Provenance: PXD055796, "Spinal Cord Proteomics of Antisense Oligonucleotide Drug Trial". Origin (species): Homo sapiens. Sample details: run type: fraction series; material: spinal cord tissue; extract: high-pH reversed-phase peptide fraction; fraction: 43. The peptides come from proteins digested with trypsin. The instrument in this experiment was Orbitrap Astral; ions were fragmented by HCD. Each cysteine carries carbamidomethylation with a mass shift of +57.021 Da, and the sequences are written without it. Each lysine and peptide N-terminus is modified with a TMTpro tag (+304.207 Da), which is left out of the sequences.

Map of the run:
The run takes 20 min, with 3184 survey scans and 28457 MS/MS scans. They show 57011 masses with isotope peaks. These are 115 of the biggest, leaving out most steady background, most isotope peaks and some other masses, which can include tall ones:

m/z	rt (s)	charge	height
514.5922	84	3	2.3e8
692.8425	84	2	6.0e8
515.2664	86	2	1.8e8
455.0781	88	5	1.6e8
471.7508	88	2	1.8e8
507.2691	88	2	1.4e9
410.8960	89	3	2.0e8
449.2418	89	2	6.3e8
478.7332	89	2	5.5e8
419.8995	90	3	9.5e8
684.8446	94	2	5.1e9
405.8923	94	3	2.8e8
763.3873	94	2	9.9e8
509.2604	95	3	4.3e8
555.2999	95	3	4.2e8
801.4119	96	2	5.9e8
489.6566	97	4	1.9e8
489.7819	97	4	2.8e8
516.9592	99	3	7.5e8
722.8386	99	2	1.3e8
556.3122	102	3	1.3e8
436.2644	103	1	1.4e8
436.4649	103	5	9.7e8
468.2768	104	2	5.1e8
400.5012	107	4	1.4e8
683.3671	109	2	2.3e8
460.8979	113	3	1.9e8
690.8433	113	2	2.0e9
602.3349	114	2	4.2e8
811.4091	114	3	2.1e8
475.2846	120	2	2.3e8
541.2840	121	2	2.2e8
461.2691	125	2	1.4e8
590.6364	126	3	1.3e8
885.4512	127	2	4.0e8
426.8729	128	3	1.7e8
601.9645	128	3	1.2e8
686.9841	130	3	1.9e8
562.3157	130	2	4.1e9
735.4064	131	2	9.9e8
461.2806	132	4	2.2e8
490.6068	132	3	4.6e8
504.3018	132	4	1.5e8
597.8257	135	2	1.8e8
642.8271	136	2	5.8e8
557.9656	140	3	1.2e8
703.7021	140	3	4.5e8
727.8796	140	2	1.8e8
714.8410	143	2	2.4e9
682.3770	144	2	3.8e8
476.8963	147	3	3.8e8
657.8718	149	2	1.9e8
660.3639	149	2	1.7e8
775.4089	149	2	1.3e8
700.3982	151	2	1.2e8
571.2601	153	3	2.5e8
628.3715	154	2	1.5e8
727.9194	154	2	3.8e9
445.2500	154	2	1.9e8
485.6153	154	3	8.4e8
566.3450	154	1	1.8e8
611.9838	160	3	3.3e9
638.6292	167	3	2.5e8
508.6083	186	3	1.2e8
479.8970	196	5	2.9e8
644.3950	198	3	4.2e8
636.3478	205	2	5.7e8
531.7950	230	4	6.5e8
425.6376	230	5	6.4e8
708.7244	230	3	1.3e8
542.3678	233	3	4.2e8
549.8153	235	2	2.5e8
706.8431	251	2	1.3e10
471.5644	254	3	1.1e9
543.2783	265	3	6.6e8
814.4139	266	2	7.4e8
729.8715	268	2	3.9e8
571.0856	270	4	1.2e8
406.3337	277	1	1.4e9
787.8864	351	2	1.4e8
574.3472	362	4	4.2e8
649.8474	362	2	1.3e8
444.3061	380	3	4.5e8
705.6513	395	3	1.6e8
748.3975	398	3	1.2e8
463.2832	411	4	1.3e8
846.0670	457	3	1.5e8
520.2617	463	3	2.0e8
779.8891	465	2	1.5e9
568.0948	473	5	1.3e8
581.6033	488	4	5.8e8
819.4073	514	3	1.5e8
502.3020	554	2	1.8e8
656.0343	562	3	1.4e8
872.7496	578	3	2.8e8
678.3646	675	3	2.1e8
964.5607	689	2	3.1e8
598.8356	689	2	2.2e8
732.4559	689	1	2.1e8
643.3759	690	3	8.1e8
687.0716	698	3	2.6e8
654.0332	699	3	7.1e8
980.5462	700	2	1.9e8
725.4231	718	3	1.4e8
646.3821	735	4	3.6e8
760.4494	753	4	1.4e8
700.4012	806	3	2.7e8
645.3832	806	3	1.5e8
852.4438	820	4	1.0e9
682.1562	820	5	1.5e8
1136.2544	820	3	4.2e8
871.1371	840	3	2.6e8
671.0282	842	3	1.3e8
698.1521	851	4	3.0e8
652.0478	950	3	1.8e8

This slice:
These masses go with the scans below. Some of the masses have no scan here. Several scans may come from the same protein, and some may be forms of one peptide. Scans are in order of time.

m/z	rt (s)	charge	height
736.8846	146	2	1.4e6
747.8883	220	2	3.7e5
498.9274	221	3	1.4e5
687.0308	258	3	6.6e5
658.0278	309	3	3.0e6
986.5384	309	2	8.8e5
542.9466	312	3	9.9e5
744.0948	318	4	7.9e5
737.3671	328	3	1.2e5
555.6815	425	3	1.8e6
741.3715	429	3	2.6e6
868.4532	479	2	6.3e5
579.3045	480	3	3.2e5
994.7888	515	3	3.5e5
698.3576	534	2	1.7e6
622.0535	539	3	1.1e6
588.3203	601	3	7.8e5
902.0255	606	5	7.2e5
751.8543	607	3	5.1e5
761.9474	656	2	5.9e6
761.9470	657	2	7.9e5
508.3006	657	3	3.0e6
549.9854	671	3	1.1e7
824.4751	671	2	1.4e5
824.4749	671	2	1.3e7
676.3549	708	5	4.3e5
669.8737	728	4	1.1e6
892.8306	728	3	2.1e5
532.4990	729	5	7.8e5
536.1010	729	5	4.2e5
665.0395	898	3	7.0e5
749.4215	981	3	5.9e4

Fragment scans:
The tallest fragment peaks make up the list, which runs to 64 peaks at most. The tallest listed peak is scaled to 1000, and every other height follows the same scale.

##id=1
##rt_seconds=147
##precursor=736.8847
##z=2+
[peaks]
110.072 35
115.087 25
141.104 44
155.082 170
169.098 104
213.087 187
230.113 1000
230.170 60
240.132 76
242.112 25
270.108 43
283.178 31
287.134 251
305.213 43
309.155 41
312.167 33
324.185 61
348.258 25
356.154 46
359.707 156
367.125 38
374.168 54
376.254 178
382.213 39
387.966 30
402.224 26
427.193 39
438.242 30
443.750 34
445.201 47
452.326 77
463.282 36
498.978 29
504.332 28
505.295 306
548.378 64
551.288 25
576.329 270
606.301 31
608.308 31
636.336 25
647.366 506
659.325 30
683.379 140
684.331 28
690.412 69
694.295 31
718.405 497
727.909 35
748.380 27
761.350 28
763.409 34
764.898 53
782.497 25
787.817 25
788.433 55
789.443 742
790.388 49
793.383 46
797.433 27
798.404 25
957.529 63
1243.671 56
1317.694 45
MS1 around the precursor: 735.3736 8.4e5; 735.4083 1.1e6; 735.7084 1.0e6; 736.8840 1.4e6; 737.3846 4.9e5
Fragment ions:
305.21	whole tag
312.17	y3-NH3
348.26	a1
376.25	b1
463.28	b2
683.38	y7
790.39	b5
798.40	y8
Candidate peptides:
1. ASPDDPSGLPGR | fairly high, 90%
From: Protein mono-ADP-ribosyltransferase PARP10 (PARP10, Q53GL7)

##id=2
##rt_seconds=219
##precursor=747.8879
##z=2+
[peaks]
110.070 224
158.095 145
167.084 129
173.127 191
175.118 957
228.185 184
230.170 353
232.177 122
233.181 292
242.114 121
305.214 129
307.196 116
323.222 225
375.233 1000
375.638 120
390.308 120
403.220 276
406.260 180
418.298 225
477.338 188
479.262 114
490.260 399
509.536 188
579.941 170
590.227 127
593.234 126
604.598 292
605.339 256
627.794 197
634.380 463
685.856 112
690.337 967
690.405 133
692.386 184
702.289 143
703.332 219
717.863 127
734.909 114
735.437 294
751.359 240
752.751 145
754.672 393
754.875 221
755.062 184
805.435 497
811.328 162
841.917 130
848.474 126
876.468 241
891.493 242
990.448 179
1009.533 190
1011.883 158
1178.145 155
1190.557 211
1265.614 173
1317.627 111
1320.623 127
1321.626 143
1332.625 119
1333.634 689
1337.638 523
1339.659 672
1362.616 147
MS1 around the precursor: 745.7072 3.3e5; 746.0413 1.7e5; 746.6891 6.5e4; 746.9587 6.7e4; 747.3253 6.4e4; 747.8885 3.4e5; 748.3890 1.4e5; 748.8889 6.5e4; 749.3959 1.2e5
Fragment ions:
158.10	y1-NH3
175.12	y1
305.21	whole tag
375.23	y3
418.30	b1
477.34	a2
490.26	y4
690.34	y6
690.41	b4
805.44	b5
848.47	a6
876.47	b6
990.45	y9
1190.56	b9-NH3
Candidate peptides:
1. LSANDAEDSLR | high, 99%
From: GPI inositol-deacylase (PGAP1, Q75T13)

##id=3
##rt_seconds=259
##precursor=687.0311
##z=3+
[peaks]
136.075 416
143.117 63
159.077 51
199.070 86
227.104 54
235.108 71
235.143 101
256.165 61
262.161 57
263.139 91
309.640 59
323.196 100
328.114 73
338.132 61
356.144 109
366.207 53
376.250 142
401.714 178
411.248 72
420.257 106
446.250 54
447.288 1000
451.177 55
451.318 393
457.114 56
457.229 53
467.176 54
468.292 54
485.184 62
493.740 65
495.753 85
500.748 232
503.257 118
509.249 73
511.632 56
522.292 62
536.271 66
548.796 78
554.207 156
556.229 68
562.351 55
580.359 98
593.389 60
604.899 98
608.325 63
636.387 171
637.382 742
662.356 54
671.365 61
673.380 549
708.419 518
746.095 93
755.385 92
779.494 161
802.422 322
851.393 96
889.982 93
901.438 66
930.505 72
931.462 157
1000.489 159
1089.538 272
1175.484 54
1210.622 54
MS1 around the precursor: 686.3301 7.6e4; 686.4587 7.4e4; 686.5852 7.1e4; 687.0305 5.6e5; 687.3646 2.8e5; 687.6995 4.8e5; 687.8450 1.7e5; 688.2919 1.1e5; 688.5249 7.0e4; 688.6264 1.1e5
Fragment ions:
136.08	Imm-Y
159.08	int(SA)
235.11	int(AY)
235.14	int(YV-CO)
263.14	int(YV)
338.13	int(PEE-H2O)
356.14	int(PEE)
376.25	b1
447.29	b2
451.18	int(ESAY)
451.32	y1
485.18	int(PEEE)
562.35	y2-H2O
580.36	y2
637.38	y3
673.38	b4
708.42	y4
802.42	b5
931.46	b6
1000.49	b7-H2O
1089.54	b8
Candidate peptides:
1. AAPEEESAYVAGEK | high, 99%
From: NSFL1 cofactor p47 (NSFL1C, Q9UNZ2)

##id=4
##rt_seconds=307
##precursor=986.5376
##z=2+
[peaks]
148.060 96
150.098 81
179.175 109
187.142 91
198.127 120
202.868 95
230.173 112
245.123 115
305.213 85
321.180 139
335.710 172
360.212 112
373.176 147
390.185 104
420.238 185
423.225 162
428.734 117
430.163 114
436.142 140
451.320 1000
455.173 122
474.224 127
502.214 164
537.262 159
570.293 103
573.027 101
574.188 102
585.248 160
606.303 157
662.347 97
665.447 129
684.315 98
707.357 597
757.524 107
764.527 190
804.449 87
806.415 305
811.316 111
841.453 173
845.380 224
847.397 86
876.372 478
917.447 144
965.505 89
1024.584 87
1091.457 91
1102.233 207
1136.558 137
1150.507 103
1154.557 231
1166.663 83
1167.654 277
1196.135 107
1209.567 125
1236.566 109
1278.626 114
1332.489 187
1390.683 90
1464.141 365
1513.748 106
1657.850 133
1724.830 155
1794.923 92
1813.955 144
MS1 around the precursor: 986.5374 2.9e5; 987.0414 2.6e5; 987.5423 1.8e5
Fragment ions:
305.21	whole tag
420.24	b1
451.32	y1
606.30	b3
665.45	y3
707.36	b4
764.53	y4
806.42	b5
917.45	b6-H2O
1166.66	y8
1390.68	b11-H2O
Candidate peptides:
1. DGETVESGEVTIK | high, 99%
From: Sulfite oxidase, mitochondrial (SUOX, P51687)

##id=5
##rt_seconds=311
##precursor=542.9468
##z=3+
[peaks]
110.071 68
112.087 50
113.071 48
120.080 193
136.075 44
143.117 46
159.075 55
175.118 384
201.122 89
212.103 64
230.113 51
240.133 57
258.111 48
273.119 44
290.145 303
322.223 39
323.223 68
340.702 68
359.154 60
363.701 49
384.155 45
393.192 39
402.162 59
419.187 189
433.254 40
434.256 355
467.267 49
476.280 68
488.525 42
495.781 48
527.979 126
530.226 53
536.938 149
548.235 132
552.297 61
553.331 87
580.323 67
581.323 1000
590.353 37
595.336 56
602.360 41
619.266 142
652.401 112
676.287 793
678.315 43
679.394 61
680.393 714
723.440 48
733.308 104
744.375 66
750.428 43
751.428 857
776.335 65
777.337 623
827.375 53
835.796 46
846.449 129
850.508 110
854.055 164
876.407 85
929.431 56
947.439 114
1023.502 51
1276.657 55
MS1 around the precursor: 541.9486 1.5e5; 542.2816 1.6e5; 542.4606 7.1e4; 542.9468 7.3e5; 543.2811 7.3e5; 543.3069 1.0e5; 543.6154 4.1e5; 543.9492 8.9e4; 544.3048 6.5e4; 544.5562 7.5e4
Fragment ions:
112.09	Imm-R-NH3
120.08	Imm-F
159.08	int(TG)
175.12	y1
201.12	int(VT)
212.10	int(TGA-H2O)
230.11	int(TGA)
273.12	y2-NH3
290.15	y2
359.15	int(TGAE)
402.16	y3-NH3
419.19	y3
434.26	b1
536.94	prec-H2O^3
548.24	y4
553.33	a2
581.32	b2
619.27	y5
652.40	a3
676.29	y6
680.39	b3
751.43	b4
777.34	y7
876.41	y8
929.43	y9-H2O
947.44	y9
Candidate peptides:
1. EFVAVTGAEEDR | high, 99%
From: NSFL1 cofactor p47 (NSFL1C, Q9UNZ2)

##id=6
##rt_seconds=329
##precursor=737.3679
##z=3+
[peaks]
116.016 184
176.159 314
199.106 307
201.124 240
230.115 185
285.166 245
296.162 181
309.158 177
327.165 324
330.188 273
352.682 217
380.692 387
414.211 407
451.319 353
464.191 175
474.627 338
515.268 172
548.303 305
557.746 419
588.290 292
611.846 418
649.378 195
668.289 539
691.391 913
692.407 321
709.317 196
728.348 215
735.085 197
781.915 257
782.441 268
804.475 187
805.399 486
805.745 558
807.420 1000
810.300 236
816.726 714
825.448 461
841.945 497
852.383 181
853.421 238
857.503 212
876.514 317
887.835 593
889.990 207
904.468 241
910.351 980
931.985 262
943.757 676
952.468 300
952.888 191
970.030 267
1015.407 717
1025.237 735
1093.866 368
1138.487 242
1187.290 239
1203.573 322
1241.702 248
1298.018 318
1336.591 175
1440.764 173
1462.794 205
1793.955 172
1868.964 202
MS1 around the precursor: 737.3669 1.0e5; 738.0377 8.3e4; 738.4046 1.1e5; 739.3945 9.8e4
Fragment ions:
464.19	y3
668.29	y11^2
691.39	b4
804.48	b5
857.50	b6-H2O
910.35	y7
Candidate peptides:
1. SAVEIAPTQVTETDECR | fairly high, 90%
From: Latent-transforming growth factor beta-binding protein 3 (LTBP3, Q9NS15)

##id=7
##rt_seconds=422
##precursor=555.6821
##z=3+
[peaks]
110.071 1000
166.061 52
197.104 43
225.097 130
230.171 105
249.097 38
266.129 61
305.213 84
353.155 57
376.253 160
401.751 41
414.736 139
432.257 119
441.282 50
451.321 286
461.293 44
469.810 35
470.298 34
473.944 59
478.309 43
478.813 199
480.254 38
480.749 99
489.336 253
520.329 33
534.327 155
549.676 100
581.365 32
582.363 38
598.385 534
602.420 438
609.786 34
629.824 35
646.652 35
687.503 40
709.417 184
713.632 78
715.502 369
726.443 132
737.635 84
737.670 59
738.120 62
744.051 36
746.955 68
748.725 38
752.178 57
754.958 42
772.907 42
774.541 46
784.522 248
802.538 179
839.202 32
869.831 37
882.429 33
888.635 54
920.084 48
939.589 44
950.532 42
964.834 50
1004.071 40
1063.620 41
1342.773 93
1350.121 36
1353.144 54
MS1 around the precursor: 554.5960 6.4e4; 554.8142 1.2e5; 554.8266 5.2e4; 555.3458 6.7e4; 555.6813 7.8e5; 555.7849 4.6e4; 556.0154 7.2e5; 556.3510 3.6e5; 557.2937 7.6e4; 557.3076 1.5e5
Fragment ions:
110.07	Imm-H
197.10	int(SH-CO)
225.10	int(SH)
305.21	whole tag
353.16	int(SHQ)
376.25	b1
432.26	y4^2
451.32	y1
461.29	b6-H2O^2
470.30	b6^2
489.34	b2
534.33	b7^2
549.68	prec-H2O^3
581.37	y2-NH3
598.39	y2
602.42	b3
687.50	a4
709.42	y3-NH3
715.50	b4
726.44	y3
774.54	a5
784.52	b5-H2O
802.54	b5
939.59	b6
950.53	y5
1063.62	y6
Candidate peptides:
1. ALLLSHQFK | high, 99%
From: Transmembrane protein 201 (TMEM201, Q5SNT2)

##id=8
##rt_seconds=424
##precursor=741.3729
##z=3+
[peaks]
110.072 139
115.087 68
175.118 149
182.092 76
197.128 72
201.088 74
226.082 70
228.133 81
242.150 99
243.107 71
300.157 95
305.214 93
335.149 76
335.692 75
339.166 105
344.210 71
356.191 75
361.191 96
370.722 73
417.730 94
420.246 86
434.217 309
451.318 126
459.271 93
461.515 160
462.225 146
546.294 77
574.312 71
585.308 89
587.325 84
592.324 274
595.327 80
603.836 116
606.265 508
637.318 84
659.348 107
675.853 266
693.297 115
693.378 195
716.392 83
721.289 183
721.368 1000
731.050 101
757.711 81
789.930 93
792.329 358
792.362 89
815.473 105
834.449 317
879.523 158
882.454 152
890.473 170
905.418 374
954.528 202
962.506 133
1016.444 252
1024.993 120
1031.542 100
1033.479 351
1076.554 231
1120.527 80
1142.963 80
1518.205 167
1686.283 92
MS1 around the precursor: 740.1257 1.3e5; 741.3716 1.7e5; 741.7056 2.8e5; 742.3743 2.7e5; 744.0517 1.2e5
Fragment ions:
175.12	y1
228.13	int(NI)
242.15	int(IQ)
243.11	int(QN)
300.16	int(IAD)
305.21	whole tag
335.15	y2
356.19	int(IQN)
420.25	b1
434.22	y3
574.31	b3-H2O
592.32	b3
606.27	y5
721.29	y6
721.37	b4
792.33	y7
834.45	b5
905.42	y8
962.51	b6
1016.44	y9-NH3
1033.48	y9
1076.55	b7
Candidate peptides:
1. DATEIQNIQIADGDVCR | high, 99%
From: Vacuolar protein sorting-associated protein 26C (VPS26C, O14972)

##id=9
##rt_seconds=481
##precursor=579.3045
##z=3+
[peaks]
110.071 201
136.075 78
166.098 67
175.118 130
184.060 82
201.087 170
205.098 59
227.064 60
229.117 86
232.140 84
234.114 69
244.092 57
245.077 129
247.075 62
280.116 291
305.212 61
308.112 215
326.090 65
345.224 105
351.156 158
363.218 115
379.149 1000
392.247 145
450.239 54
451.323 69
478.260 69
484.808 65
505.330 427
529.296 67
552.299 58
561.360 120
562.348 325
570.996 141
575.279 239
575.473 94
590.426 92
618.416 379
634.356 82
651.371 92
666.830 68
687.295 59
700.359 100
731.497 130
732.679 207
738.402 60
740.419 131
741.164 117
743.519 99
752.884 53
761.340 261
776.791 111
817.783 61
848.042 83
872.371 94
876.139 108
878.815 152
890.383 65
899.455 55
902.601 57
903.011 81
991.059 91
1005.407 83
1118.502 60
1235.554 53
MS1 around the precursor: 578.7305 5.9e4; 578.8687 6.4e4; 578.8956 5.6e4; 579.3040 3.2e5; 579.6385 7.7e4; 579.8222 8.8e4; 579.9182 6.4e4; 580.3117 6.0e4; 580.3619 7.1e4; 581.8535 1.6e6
Fragment ions:
175.12	y1
232.14	y2
305.21	whole tag
345.22	y3
392.25	b1
505.33	b2
575.28	y5
590.43	a3
618.42	b3
687.30	y6-NH3
731.50	b4
761.34	y7
872.37	y8-H2O
890.38	y8
1005.41	y9
1118.50	y10
Candidate peptides:
1. SLIIDEGEDDLGR | high, 99%
From: Copper chaperone for superoxide dismutase (CCS, O14618)

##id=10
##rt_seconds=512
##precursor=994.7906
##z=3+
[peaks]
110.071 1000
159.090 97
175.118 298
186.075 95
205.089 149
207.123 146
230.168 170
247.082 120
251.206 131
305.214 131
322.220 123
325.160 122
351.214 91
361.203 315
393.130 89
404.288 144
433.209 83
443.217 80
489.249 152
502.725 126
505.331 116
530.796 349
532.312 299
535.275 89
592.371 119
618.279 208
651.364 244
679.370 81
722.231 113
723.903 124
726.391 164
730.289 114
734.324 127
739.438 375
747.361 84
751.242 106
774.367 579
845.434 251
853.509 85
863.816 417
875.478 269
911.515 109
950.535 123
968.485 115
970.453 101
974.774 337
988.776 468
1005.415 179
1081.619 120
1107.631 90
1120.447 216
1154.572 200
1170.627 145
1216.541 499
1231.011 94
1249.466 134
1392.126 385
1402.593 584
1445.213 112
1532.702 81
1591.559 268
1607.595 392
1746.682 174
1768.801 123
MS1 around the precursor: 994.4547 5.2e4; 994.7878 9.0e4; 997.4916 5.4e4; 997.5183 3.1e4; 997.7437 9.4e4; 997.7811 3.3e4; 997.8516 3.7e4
Fragment ions:
110.07	Imm-H
175.12	y1
305.21	whole tag
404.29	b1
489.25	y4
505.33	b2
592.37	b3
618.28	y5
730.29	y6-NH3
739.44	b4
863.82	y14-H2O^2
1005.42	y8
1120.45	y9
1249.47	y10
1607.60	y13
Candidate peptides:
1. VTSFRDLIHDQDEDEEEEEGQR isolated at M+2 | fairly high, 90%
2. VTSFRDLIHDQ[Deamidated]DEDEEEEEGQR isolated at M+1 | very low, 5%
Deamidation and a 13C precursor both add about 1 Da.
From: NSFL1 cofactor p47 (NSFL1C, Q9UNZ2)

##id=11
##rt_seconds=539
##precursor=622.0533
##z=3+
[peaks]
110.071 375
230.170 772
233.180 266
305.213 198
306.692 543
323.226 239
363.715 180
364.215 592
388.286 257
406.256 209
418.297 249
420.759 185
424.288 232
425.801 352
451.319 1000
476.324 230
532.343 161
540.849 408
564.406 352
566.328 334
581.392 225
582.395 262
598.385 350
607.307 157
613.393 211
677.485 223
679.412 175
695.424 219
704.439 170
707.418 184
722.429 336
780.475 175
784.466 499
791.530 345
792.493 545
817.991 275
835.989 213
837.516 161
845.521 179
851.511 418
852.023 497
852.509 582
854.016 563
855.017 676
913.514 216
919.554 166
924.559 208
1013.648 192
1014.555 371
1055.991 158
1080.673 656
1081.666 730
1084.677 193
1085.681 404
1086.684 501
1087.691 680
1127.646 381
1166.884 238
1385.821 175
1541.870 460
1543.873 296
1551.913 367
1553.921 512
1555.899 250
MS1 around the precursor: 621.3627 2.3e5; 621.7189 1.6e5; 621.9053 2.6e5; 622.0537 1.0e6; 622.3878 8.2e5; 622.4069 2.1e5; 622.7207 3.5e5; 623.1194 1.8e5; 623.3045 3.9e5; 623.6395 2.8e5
Fragment ions:
305.21	whole tag
425.80	b2^2
451.32	y1
476.32	b3^2
532.34	b4-NH3^2
540.85	b4^2
598.39	y2
707.42	b6^2
784.47	y3
913.51	y4
1014.56	y5
1080.67	b4
1127.65	y6
Candidate peptides:
1. KLTEWFK | high, 99%
From: Stalled ribosome sensor GCN1 (GCN1, Q92616)

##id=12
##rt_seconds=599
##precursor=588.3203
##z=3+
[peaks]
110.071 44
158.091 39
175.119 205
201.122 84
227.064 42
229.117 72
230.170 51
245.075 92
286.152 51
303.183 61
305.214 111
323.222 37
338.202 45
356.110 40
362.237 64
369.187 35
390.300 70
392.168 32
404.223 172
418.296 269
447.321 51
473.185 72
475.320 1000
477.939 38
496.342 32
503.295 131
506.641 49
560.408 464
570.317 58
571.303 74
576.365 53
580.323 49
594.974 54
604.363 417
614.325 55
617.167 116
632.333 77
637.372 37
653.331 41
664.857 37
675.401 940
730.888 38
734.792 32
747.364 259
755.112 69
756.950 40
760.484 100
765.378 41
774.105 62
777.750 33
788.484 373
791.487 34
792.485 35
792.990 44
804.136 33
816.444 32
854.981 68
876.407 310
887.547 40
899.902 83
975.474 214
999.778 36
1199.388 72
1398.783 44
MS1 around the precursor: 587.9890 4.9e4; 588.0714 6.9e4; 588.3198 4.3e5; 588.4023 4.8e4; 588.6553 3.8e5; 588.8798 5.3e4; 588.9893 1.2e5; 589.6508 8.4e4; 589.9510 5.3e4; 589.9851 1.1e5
Fragment ions:
158.09	y1-NH3
175.12	y1
201.12	int(VT)
227.06	int(ED-H2O)
229.12	int(VE)
245.08	int(ED)
286.15	y2-NH3
305.21	whole tag
362.24	b1
404.22	y3
447.32	a2
473.19	int(VEDE)
475.32	b2
503.30	y4
576.37	a3
604.36	b3
614.33	y5-H2O
632.33	y5
675.40	b4
747.36	y6
760.48	a5
788.48	b5
876.41	y7
887.55	b6
975.47	y8
Candidate peptides:
1. GLEAIVEDEVTQR | high, 99%
From: Glycerol-3-phosphate acyltransferase 3 (GPAT3, Q53EU6)

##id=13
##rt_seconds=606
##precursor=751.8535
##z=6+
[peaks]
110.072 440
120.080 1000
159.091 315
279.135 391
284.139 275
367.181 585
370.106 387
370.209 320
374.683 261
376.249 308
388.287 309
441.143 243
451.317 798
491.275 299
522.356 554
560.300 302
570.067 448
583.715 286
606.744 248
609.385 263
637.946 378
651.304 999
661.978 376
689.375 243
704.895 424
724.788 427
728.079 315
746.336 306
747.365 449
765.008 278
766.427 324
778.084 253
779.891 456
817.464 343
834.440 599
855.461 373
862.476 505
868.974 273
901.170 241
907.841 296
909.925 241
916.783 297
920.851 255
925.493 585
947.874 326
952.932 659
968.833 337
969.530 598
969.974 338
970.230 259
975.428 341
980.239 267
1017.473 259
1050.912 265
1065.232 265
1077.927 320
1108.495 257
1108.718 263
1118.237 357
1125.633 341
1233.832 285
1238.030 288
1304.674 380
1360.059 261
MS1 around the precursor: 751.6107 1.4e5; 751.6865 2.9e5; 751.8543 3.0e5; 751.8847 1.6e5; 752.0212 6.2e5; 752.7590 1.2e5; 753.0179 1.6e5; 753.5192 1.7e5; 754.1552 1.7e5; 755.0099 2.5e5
Fragment ions:
110.07	Imm-H
120.08	Imm-F
159.09	Imm-W
376.25	b1
451.32	y1
491.28	b2
522.36	y2
609.39	y3
651.30	b3
1125.63	y8
1238.03	b22-NH3^2
1360.06	b24-NH3^2
Candidate peptides:
1. ADCPPGN[Deamidated]PAPTSNHGPDATEAEEDFVDPWTVQTSSAK isolated at M+1 | medium, 80%
2. ADCPPGNPAPTSN[Deamidated]HGPDATEAEEDFVDPWTVQTSSAK isolated at M+1 | very low, 5%
From: Tryptophan--tRNA ligase, cytoplasmic (WARS1, P23381)

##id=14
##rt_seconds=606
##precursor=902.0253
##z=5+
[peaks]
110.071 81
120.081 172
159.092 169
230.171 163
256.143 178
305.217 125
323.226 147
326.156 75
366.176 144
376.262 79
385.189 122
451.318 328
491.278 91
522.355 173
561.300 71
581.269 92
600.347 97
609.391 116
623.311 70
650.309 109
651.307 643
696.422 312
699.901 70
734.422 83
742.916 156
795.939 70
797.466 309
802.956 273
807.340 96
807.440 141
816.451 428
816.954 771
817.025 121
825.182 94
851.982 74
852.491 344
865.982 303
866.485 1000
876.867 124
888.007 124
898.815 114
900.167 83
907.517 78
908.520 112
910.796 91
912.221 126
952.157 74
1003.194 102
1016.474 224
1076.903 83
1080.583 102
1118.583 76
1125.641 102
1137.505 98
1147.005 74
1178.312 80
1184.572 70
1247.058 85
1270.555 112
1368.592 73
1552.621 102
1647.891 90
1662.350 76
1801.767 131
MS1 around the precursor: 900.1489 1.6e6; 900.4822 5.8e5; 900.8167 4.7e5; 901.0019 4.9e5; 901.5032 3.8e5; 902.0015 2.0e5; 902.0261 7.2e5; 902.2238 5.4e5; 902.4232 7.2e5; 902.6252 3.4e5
Fragment ions:
110.07	Imm-H
120.08	Imm-F
159.09	Imm-W
366.18	int(PPGN)
385.19	int(PWT)
451.32	y1
491.28	b2
522.36	y2
609.39	y3
623.31	a3
651.31	b3
696.42	y4
797.47	y5
907.52	y6-H2O
908.52	y6-H2O 13C
1016.47	b7
1125.64	y8
1137.51	b20-H2O^2
1184.57	b9
1368.59	b24^2
Candidate peptides:
1. ADCPPGNPAPTSN[Deamidated]HGPDATEAEEDFVDPWTVQTSSAK isolated at M+1 | medium, 65%
2. ADCPPGNPAPTSNHGPDATEAEEDFVDPWTVQTSSAK isolated at M+2 | very low, 25%
Deamidation and a 13C precursor both add about 1 Da.
From: Tryptophan--tRNA ligase, cytoplasmic (WARS1, P23381)

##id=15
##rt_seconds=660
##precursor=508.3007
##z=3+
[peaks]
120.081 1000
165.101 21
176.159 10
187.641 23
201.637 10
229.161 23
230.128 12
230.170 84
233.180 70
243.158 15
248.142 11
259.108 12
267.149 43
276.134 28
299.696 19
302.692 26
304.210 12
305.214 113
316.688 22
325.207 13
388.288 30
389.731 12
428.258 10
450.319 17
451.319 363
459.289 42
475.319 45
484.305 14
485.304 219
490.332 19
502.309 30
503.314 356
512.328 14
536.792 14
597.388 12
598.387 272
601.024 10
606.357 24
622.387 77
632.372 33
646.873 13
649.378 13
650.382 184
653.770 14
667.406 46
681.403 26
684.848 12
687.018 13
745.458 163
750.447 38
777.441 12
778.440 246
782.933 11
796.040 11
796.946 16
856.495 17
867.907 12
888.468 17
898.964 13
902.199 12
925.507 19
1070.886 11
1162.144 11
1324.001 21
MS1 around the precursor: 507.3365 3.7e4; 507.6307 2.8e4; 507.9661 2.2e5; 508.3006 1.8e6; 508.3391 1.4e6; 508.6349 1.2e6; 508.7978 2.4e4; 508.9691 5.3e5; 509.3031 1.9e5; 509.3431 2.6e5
Fragment ions:
120.08	Imm-F
276.13	int(FQ)
299.70	y2^2
305.21	whole tag
451.32	y1
475.32	a2
485.30	b2-H2O
503.31	b2
598.39	y2
622.39	a3
632.37	b3-H2O
650.38	b3
745.46	y3
750.45	a4
778.44	b4
856.50	y4-NH3
925.51	b5
Candidate peptides:
1. PTFQFFK | fairly high, 95%
From: Thioredoxin (TXN, P10599)

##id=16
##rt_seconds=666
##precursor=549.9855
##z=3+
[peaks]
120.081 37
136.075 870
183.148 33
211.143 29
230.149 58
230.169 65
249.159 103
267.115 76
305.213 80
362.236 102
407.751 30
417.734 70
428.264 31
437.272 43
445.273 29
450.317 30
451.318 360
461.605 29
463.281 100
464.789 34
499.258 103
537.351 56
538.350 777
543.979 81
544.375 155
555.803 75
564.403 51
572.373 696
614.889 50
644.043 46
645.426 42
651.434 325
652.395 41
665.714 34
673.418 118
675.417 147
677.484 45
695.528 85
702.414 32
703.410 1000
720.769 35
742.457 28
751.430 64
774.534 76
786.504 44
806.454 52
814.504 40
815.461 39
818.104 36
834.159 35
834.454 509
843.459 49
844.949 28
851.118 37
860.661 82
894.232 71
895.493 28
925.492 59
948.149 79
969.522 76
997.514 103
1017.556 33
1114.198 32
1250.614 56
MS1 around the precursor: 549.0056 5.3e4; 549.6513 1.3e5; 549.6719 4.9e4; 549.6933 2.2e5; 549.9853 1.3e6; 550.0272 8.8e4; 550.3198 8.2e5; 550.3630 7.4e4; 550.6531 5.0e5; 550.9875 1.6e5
Fragment ions:
136.08	Imm-Y
183.15	int(PL-CO)
211.14	int(PL)
305.21	whole tag
362.24	b1
407.75	y4^2
451.32	y1
538.35	y2
543.98	prec-H2O^3
544.38	a3
572.37	b3
651.43	y3
675.42	a4
703.41	b4
806.45	a5
814.50	y4
834.45	b5
969.52	a6
997.51	b6
Candidate peptides:
1. GPLMMYISK | high, 99%
From: Elongation factor 2 (EEF2, P13639)

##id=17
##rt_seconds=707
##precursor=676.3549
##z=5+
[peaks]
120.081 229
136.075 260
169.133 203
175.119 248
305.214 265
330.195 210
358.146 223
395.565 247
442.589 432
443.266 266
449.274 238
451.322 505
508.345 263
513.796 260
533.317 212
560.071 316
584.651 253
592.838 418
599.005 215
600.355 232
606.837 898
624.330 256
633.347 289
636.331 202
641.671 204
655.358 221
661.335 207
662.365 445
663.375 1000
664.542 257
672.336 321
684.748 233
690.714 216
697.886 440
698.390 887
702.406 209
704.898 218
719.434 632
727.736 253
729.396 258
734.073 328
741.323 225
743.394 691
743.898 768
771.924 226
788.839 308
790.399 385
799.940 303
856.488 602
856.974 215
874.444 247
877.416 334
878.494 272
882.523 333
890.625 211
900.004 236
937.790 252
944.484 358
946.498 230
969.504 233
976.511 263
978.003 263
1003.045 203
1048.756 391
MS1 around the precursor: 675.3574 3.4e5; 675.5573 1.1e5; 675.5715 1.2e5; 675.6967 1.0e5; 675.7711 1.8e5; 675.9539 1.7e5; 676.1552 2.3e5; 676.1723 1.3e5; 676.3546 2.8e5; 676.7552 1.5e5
Fragment ions:
305.21	whole tag
449.27	b2^2
451.32	y1
508.35	y2
513.80	b3^2
606.84	b4^2
663.38	b5^2
702.41	y4-NH3
719.43	y4
743.39	b6^2
743.90	b6^2 13C
799.94	b7^2
856.49	b8^2
900.00	b9^2
Candidate peptides:
1. KCEWLCLLSPSGPVCTCPNGK isolated at M+2 | high, 99%
From: Prolow-density lipoprotein receptor-related protein 1 (LRP1, Q07954)

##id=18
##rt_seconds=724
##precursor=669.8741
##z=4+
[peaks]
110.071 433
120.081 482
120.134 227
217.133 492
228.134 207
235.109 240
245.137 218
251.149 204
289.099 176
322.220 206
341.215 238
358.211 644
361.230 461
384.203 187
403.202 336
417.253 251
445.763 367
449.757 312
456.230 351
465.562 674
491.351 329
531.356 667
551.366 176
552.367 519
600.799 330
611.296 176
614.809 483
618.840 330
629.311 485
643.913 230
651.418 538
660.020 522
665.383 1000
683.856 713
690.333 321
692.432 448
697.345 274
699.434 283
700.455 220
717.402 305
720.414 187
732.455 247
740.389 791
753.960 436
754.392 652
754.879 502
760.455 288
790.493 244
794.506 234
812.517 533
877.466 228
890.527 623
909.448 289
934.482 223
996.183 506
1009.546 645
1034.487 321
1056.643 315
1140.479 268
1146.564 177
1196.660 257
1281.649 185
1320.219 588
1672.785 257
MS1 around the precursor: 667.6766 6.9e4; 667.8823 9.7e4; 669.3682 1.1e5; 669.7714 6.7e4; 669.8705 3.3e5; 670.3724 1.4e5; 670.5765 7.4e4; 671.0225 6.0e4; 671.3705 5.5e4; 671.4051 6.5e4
Fragment ions:
110.07	Imm-H
120.08	Imm-F
341.22	y3-H2O^2
358.21	int(IPF)
465.56	b11^3
552.37	y2
600.80	b9^2
629.31	b10^2
660.02	b16^3
699.43	y3
754.39	b12^2
794.51	y4-H2O
812.52	y4
1056.64	y6
Candidate peptides:
1. GPSSEAMHVGHLIPFIFTK | fairly high, 90%
From: Tryptophan--tRNA ligase, cytoplasmic (WARS1, P23381)

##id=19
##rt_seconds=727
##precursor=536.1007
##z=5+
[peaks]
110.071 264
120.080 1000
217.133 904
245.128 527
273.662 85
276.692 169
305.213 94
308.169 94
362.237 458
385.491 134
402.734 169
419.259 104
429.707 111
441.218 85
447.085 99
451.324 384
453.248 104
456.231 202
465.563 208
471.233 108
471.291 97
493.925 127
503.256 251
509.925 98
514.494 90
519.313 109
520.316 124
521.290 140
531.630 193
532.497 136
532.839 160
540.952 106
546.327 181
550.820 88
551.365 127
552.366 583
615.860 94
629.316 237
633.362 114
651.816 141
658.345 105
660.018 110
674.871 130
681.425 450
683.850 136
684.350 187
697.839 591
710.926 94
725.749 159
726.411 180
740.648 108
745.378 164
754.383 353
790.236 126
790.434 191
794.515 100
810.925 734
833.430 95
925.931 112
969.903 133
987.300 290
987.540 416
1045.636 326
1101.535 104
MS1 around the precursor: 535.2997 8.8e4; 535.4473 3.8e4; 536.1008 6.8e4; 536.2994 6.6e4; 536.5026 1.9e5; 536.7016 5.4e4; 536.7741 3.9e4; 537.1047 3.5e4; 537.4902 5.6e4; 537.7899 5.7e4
The same neutral mass as scan 18, in a different charge state and at about the same time. The peaks in common include that scan's b10^2, b11^3, b12^2, b16^3 and y2.
Fragment ions:
110.07	Imm-H
120.08	Imm-F
217.13	int(PF-CO)
245.13	int(PF)
276.69	y2^2
305.21	whole tag
308.17	int(GHL)
362.24	b1
451.32	y1
465.56	b11^3
471.29	y5-H2O^2
503.26	b12^3
520.32	y6-NH3^2
532.50	prec-H2O^5
540.95	b13^3
546.33	b3
552.37	y2
629.32	b10^2
633.36	b4
660.02	b16^3
681.43	y3-H2O
697.84	b11^2
745.38	b12-H2O^2
754.38	b12^2
794.52	y4-H2O
810.93	b13^2
833.43	b6
1101.54	b8
Candidate peptides:
1. GPSSEAMHVGHLIPFIFTK | high, 99%
From: Tryptophan--tRNA ligase, cytoplasmic (WARS1, P23381)

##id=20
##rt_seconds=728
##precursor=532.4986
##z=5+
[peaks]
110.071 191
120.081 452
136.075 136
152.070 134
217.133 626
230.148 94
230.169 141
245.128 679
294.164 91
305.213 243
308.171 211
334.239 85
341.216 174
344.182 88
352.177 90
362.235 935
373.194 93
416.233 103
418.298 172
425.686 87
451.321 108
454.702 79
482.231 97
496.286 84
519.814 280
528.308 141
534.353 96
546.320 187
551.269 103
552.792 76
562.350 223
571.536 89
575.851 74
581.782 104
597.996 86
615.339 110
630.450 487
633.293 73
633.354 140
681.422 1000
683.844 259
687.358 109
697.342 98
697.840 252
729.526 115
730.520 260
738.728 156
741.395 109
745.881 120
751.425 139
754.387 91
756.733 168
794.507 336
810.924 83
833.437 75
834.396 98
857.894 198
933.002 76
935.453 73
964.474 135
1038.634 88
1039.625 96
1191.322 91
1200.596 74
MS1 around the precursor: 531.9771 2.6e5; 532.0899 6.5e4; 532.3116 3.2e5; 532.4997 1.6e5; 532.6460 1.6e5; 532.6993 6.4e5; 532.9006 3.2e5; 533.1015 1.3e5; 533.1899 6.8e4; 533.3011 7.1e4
Against scan 19, the neutral mass is about 18.01 Da lighter. Shared peaks include scan 19's b1, b3, b4, b6, b11^2, b12^2, b13^2 and y1. Shifted by that mass: scan 19's y2 to 534.35.
Fragment ions:
110.07	Imm-H
120.08	Imm-F
217.13	int(PF-CO)
245.13	int(PF)
305.21	whole tag
308.17	int(GHL)
334.24	a1
341.22	y3^2
362.24	b1
451.32	y1
519.81	y6^2
528.31	b3-H2O
534.35	y2
546.32	b3
551.27	b8^2
615.34	b4-H2O
633.35	b4
681.42	y3
697.84	b11^2
754.39	b12^2
794.51	y4
810.92	b13^2
833.44	b6
933.00	b15^2
964.47	b7
1038.63	y6
1200.60	b9
Candidate peptides:
1. GPSSEAMHVGHLIPFIFT[Dehydrated]K | fairly high, 90%
From: Tryptophan--tRNA ligase, cytoplasmic (WARS1, P23381)

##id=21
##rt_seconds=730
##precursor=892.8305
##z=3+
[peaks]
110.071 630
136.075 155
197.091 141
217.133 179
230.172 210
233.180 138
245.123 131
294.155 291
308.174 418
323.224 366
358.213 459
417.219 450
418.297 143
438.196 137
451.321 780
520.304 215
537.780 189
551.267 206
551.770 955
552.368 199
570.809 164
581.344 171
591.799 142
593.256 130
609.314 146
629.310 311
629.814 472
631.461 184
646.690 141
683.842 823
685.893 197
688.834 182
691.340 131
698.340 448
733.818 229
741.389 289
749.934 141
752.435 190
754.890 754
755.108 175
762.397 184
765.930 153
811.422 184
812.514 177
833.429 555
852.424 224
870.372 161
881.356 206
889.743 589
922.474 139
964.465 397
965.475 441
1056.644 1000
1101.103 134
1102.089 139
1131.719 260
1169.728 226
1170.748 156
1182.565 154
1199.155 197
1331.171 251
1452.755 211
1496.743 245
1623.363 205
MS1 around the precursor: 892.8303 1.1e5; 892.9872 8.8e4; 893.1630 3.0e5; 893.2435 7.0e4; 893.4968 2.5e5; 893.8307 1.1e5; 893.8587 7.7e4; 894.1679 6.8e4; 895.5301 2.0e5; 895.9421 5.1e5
The same neutral mass as scan 18, at another charge and at about the same time. Shared peaks include scan 18's b10^2, y2, y4 and y6.
Fragment ions:
110.07	Imm-H
294.16	int(HVG)
358.21	int(IPF)
451.32	y1
520.30	y6-NH3^2
551.27	b8^2
552.37	y2
591.80	b9-H2O^2
629.31	b10^2
629.81	b10^2 13C
688.83	b11-H2O^2
762.40	b5
812.51	y4
833.43	b6
964.47	b7
965.48	b7 13C
1056.64	y6
1101.10	y17-NH3^2
1169.73	y7
Candidate peptides:
1. GPSSEAMHVGHLIPFIFTK | high, 99%
From: Tryptophan--tRNA ligase, cytoplasmic (WARS1, P23381)

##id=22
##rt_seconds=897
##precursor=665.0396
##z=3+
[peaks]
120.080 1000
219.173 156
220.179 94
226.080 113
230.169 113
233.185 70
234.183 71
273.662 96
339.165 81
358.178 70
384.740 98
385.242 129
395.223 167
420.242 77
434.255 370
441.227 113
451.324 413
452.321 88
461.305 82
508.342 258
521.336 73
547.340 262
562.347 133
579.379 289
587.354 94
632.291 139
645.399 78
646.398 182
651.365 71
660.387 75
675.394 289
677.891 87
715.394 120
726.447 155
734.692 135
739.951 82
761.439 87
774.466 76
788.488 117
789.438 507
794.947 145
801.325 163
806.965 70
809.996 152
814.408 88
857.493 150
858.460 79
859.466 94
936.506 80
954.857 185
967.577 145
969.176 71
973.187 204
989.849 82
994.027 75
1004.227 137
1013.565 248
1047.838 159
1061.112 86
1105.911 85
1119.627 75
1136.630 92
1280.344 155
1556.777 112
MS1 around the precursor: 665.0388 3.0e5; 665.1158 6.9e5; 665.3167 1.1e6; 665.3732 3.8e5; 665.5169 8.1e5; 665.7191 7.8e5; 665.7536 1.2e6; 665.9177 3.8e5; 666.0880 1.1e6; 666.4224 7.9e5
Fragment ions:
120.08	Imm-F
434.26	b1
451.32	y1
547.34	b2
562.35	y2-NH3
579.38	y2
675.39	b3
726.45	y3
789.44	b4
857.49	y4
936.51	b5
1136.63	b7
Candidate peptides:
1. ELQNFLSMFQK | high, 99%
From: WASH complex subunit 5 (WASHC5, Q12768)

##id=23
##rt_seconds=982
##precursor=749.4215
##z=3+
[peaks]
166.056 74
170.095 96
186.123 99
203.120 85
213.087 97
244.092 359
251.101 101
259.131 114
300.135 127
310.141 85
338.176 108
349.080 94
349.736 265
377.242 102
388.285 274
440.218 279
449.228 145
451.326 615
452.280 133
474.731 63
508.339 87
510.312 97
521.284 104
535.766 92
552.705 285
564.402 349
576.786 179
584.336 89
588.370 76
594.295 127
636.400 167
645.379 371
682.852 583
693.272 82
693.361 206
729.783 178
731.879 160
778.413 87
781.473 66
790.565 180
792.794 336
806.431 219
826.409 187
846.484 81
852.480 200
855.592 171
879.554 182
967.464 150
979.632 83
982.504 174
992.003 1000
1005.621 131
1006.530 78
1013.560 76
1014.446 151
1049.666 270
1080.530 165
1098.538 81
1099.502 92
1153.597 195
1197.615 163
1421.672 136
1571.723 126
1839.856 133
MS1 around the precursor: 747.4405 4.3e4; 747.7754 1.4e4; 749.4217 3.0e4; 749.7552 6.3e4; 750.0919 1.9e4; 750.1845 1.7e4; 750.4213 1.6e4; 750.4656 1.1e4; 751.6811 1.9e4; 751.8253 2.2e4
Fragment ions:
451.33	y1
452.28	b1
564.40	y2
693.36	b3-H2O
790.57	y4
826.41	b4
967.46	b6-NH3
1049.67	y6
1080.53	b7-H2O
1098.54	b7
Candidate peptides:
1. FMQDASNVMQLLLK | medium, 80%
From: Ran-binding protein 6 (RANBP6, O60518), if the peptide is right

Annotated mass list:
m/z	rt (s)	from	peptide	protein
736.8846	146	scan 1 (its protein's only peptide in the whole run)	ASPDDPSGLPGR	PARP10 (rests on one peptide)
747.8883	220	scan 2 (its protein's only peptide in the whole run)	LSANDAEDSLR	PGAP1 (rests on one peptide)
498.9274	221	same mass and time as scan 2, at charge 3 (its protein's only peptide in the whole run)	LSANDAEDSLR	PGAP1 (rests on one peptide)
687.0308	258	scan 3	AAPEEESAYVAGEK	NSFL1C
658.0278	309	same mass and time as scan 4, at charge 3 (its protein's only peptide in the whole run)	DGETVESGEVTIK	SUOX (rests on one peptide)
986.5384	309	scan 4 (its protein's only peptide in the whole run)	DGETVESGEVTIK	SUOX (rests on one peptide)
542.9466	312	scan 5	EFVAVTGAEEDR	NSFL1C
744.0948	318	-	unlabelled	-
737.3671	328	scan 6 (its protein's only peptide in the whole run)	SAVEIAPTQVTETDECR	LTBP3 (rests on one peptide)
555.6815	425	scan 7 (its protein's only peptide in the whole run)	ALLLSHQFK	TMEM201 (rests on one peptide)
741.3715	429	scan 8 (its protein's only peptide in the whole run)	DATEIQNIQIADGDVCR	VPS26C (rests on one peptide)
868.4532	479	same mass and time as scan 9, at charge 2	SLIIDEGEDDLGR	CCS
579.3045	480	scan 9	SLIIDEGEDDLGR	CCS
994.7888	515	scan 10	VTSFRDLIHDQDEDEEEEEGQR isolated at M+2	NSFL1C
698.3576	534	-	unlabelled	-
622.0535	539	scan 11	KLTEWFK	GCN1
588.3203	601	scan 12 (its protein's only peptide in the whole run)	GLEAIVEDEVTQR	GPAT3 (rests on one peptide)
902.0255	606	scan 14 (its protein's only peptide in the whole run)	ADCPPGNPAPTSN[Deamidated]HGPDATEAEEDFVDPWTVQTSSAK isolated at M+1 (uncertain)	WARS1 (rests on one peptide)
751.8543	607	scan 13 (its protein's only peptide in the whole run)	ADCPPGN[Deamidated]PAPTSNHGPDATEAEEDFVDPWTVQTSSAK isolated at M+1 (uncertain)	WARS1 (rests on one peptide)
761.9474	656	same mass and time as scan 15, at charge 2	PTFQFFK	TXN
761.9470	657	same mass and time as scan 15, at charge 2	PTFQFFK	TXN
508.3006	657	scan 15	PTFQFFK	TXN
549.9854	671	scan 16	GPLMMYISK	EEF2
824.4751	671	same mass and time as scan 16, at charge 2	GPLMMYISK	EEF2
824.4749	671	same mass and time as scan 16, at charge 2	GPLMMYISK	EEF2
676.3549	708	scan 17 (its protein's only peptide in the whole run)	KCEWLCLLSPSGPVCTCPNGK isolated at M+2	LRP1 (rests on one peptide)
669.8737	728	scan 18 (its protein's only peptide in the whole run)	GPSSEAMHVGHLIPFIFTK	WARS1 (rests on one peptide)
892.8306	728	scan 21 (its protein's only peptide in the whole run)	GPSSEAMHVGHLIPFIFTK	WARS1 (rests on one peptide)
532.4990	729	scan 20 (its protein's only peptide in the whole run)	GPSSEAMHVGHLIPFIFT[Dehydrated]K	WARS1 (rests on one peptide)
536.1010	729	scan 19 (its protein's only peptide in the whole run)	GPSSEAMHVGHLIPFIFTK	WARS1 (rests on one peptide)
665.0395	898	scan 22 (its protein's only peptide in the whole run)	ELQNFLSMFQK	WASHC5 (rests on one peptide)
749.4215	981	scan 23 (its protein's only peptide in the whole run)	FMQDASNVMQLLLK (uncertain)	RANBP6, if the peptide is right (rests on one peptide)

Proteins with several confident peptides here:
- Scans 3, 5 and 10: 3 peptides of NSFL1 cofactor p47 (NSFL1C, Q9UNZ2). These scans cover residues 11-22, 72-93 and 159-172 of its 370 residues.
- Scans 13, 14, 18, 19, 20 and 21: 2 peptides of Tryptophan--tRNA ligase, cytoplasmic (WARS1, P23381). These scans cover residues 60-96 and 163-181 of its 471 residues.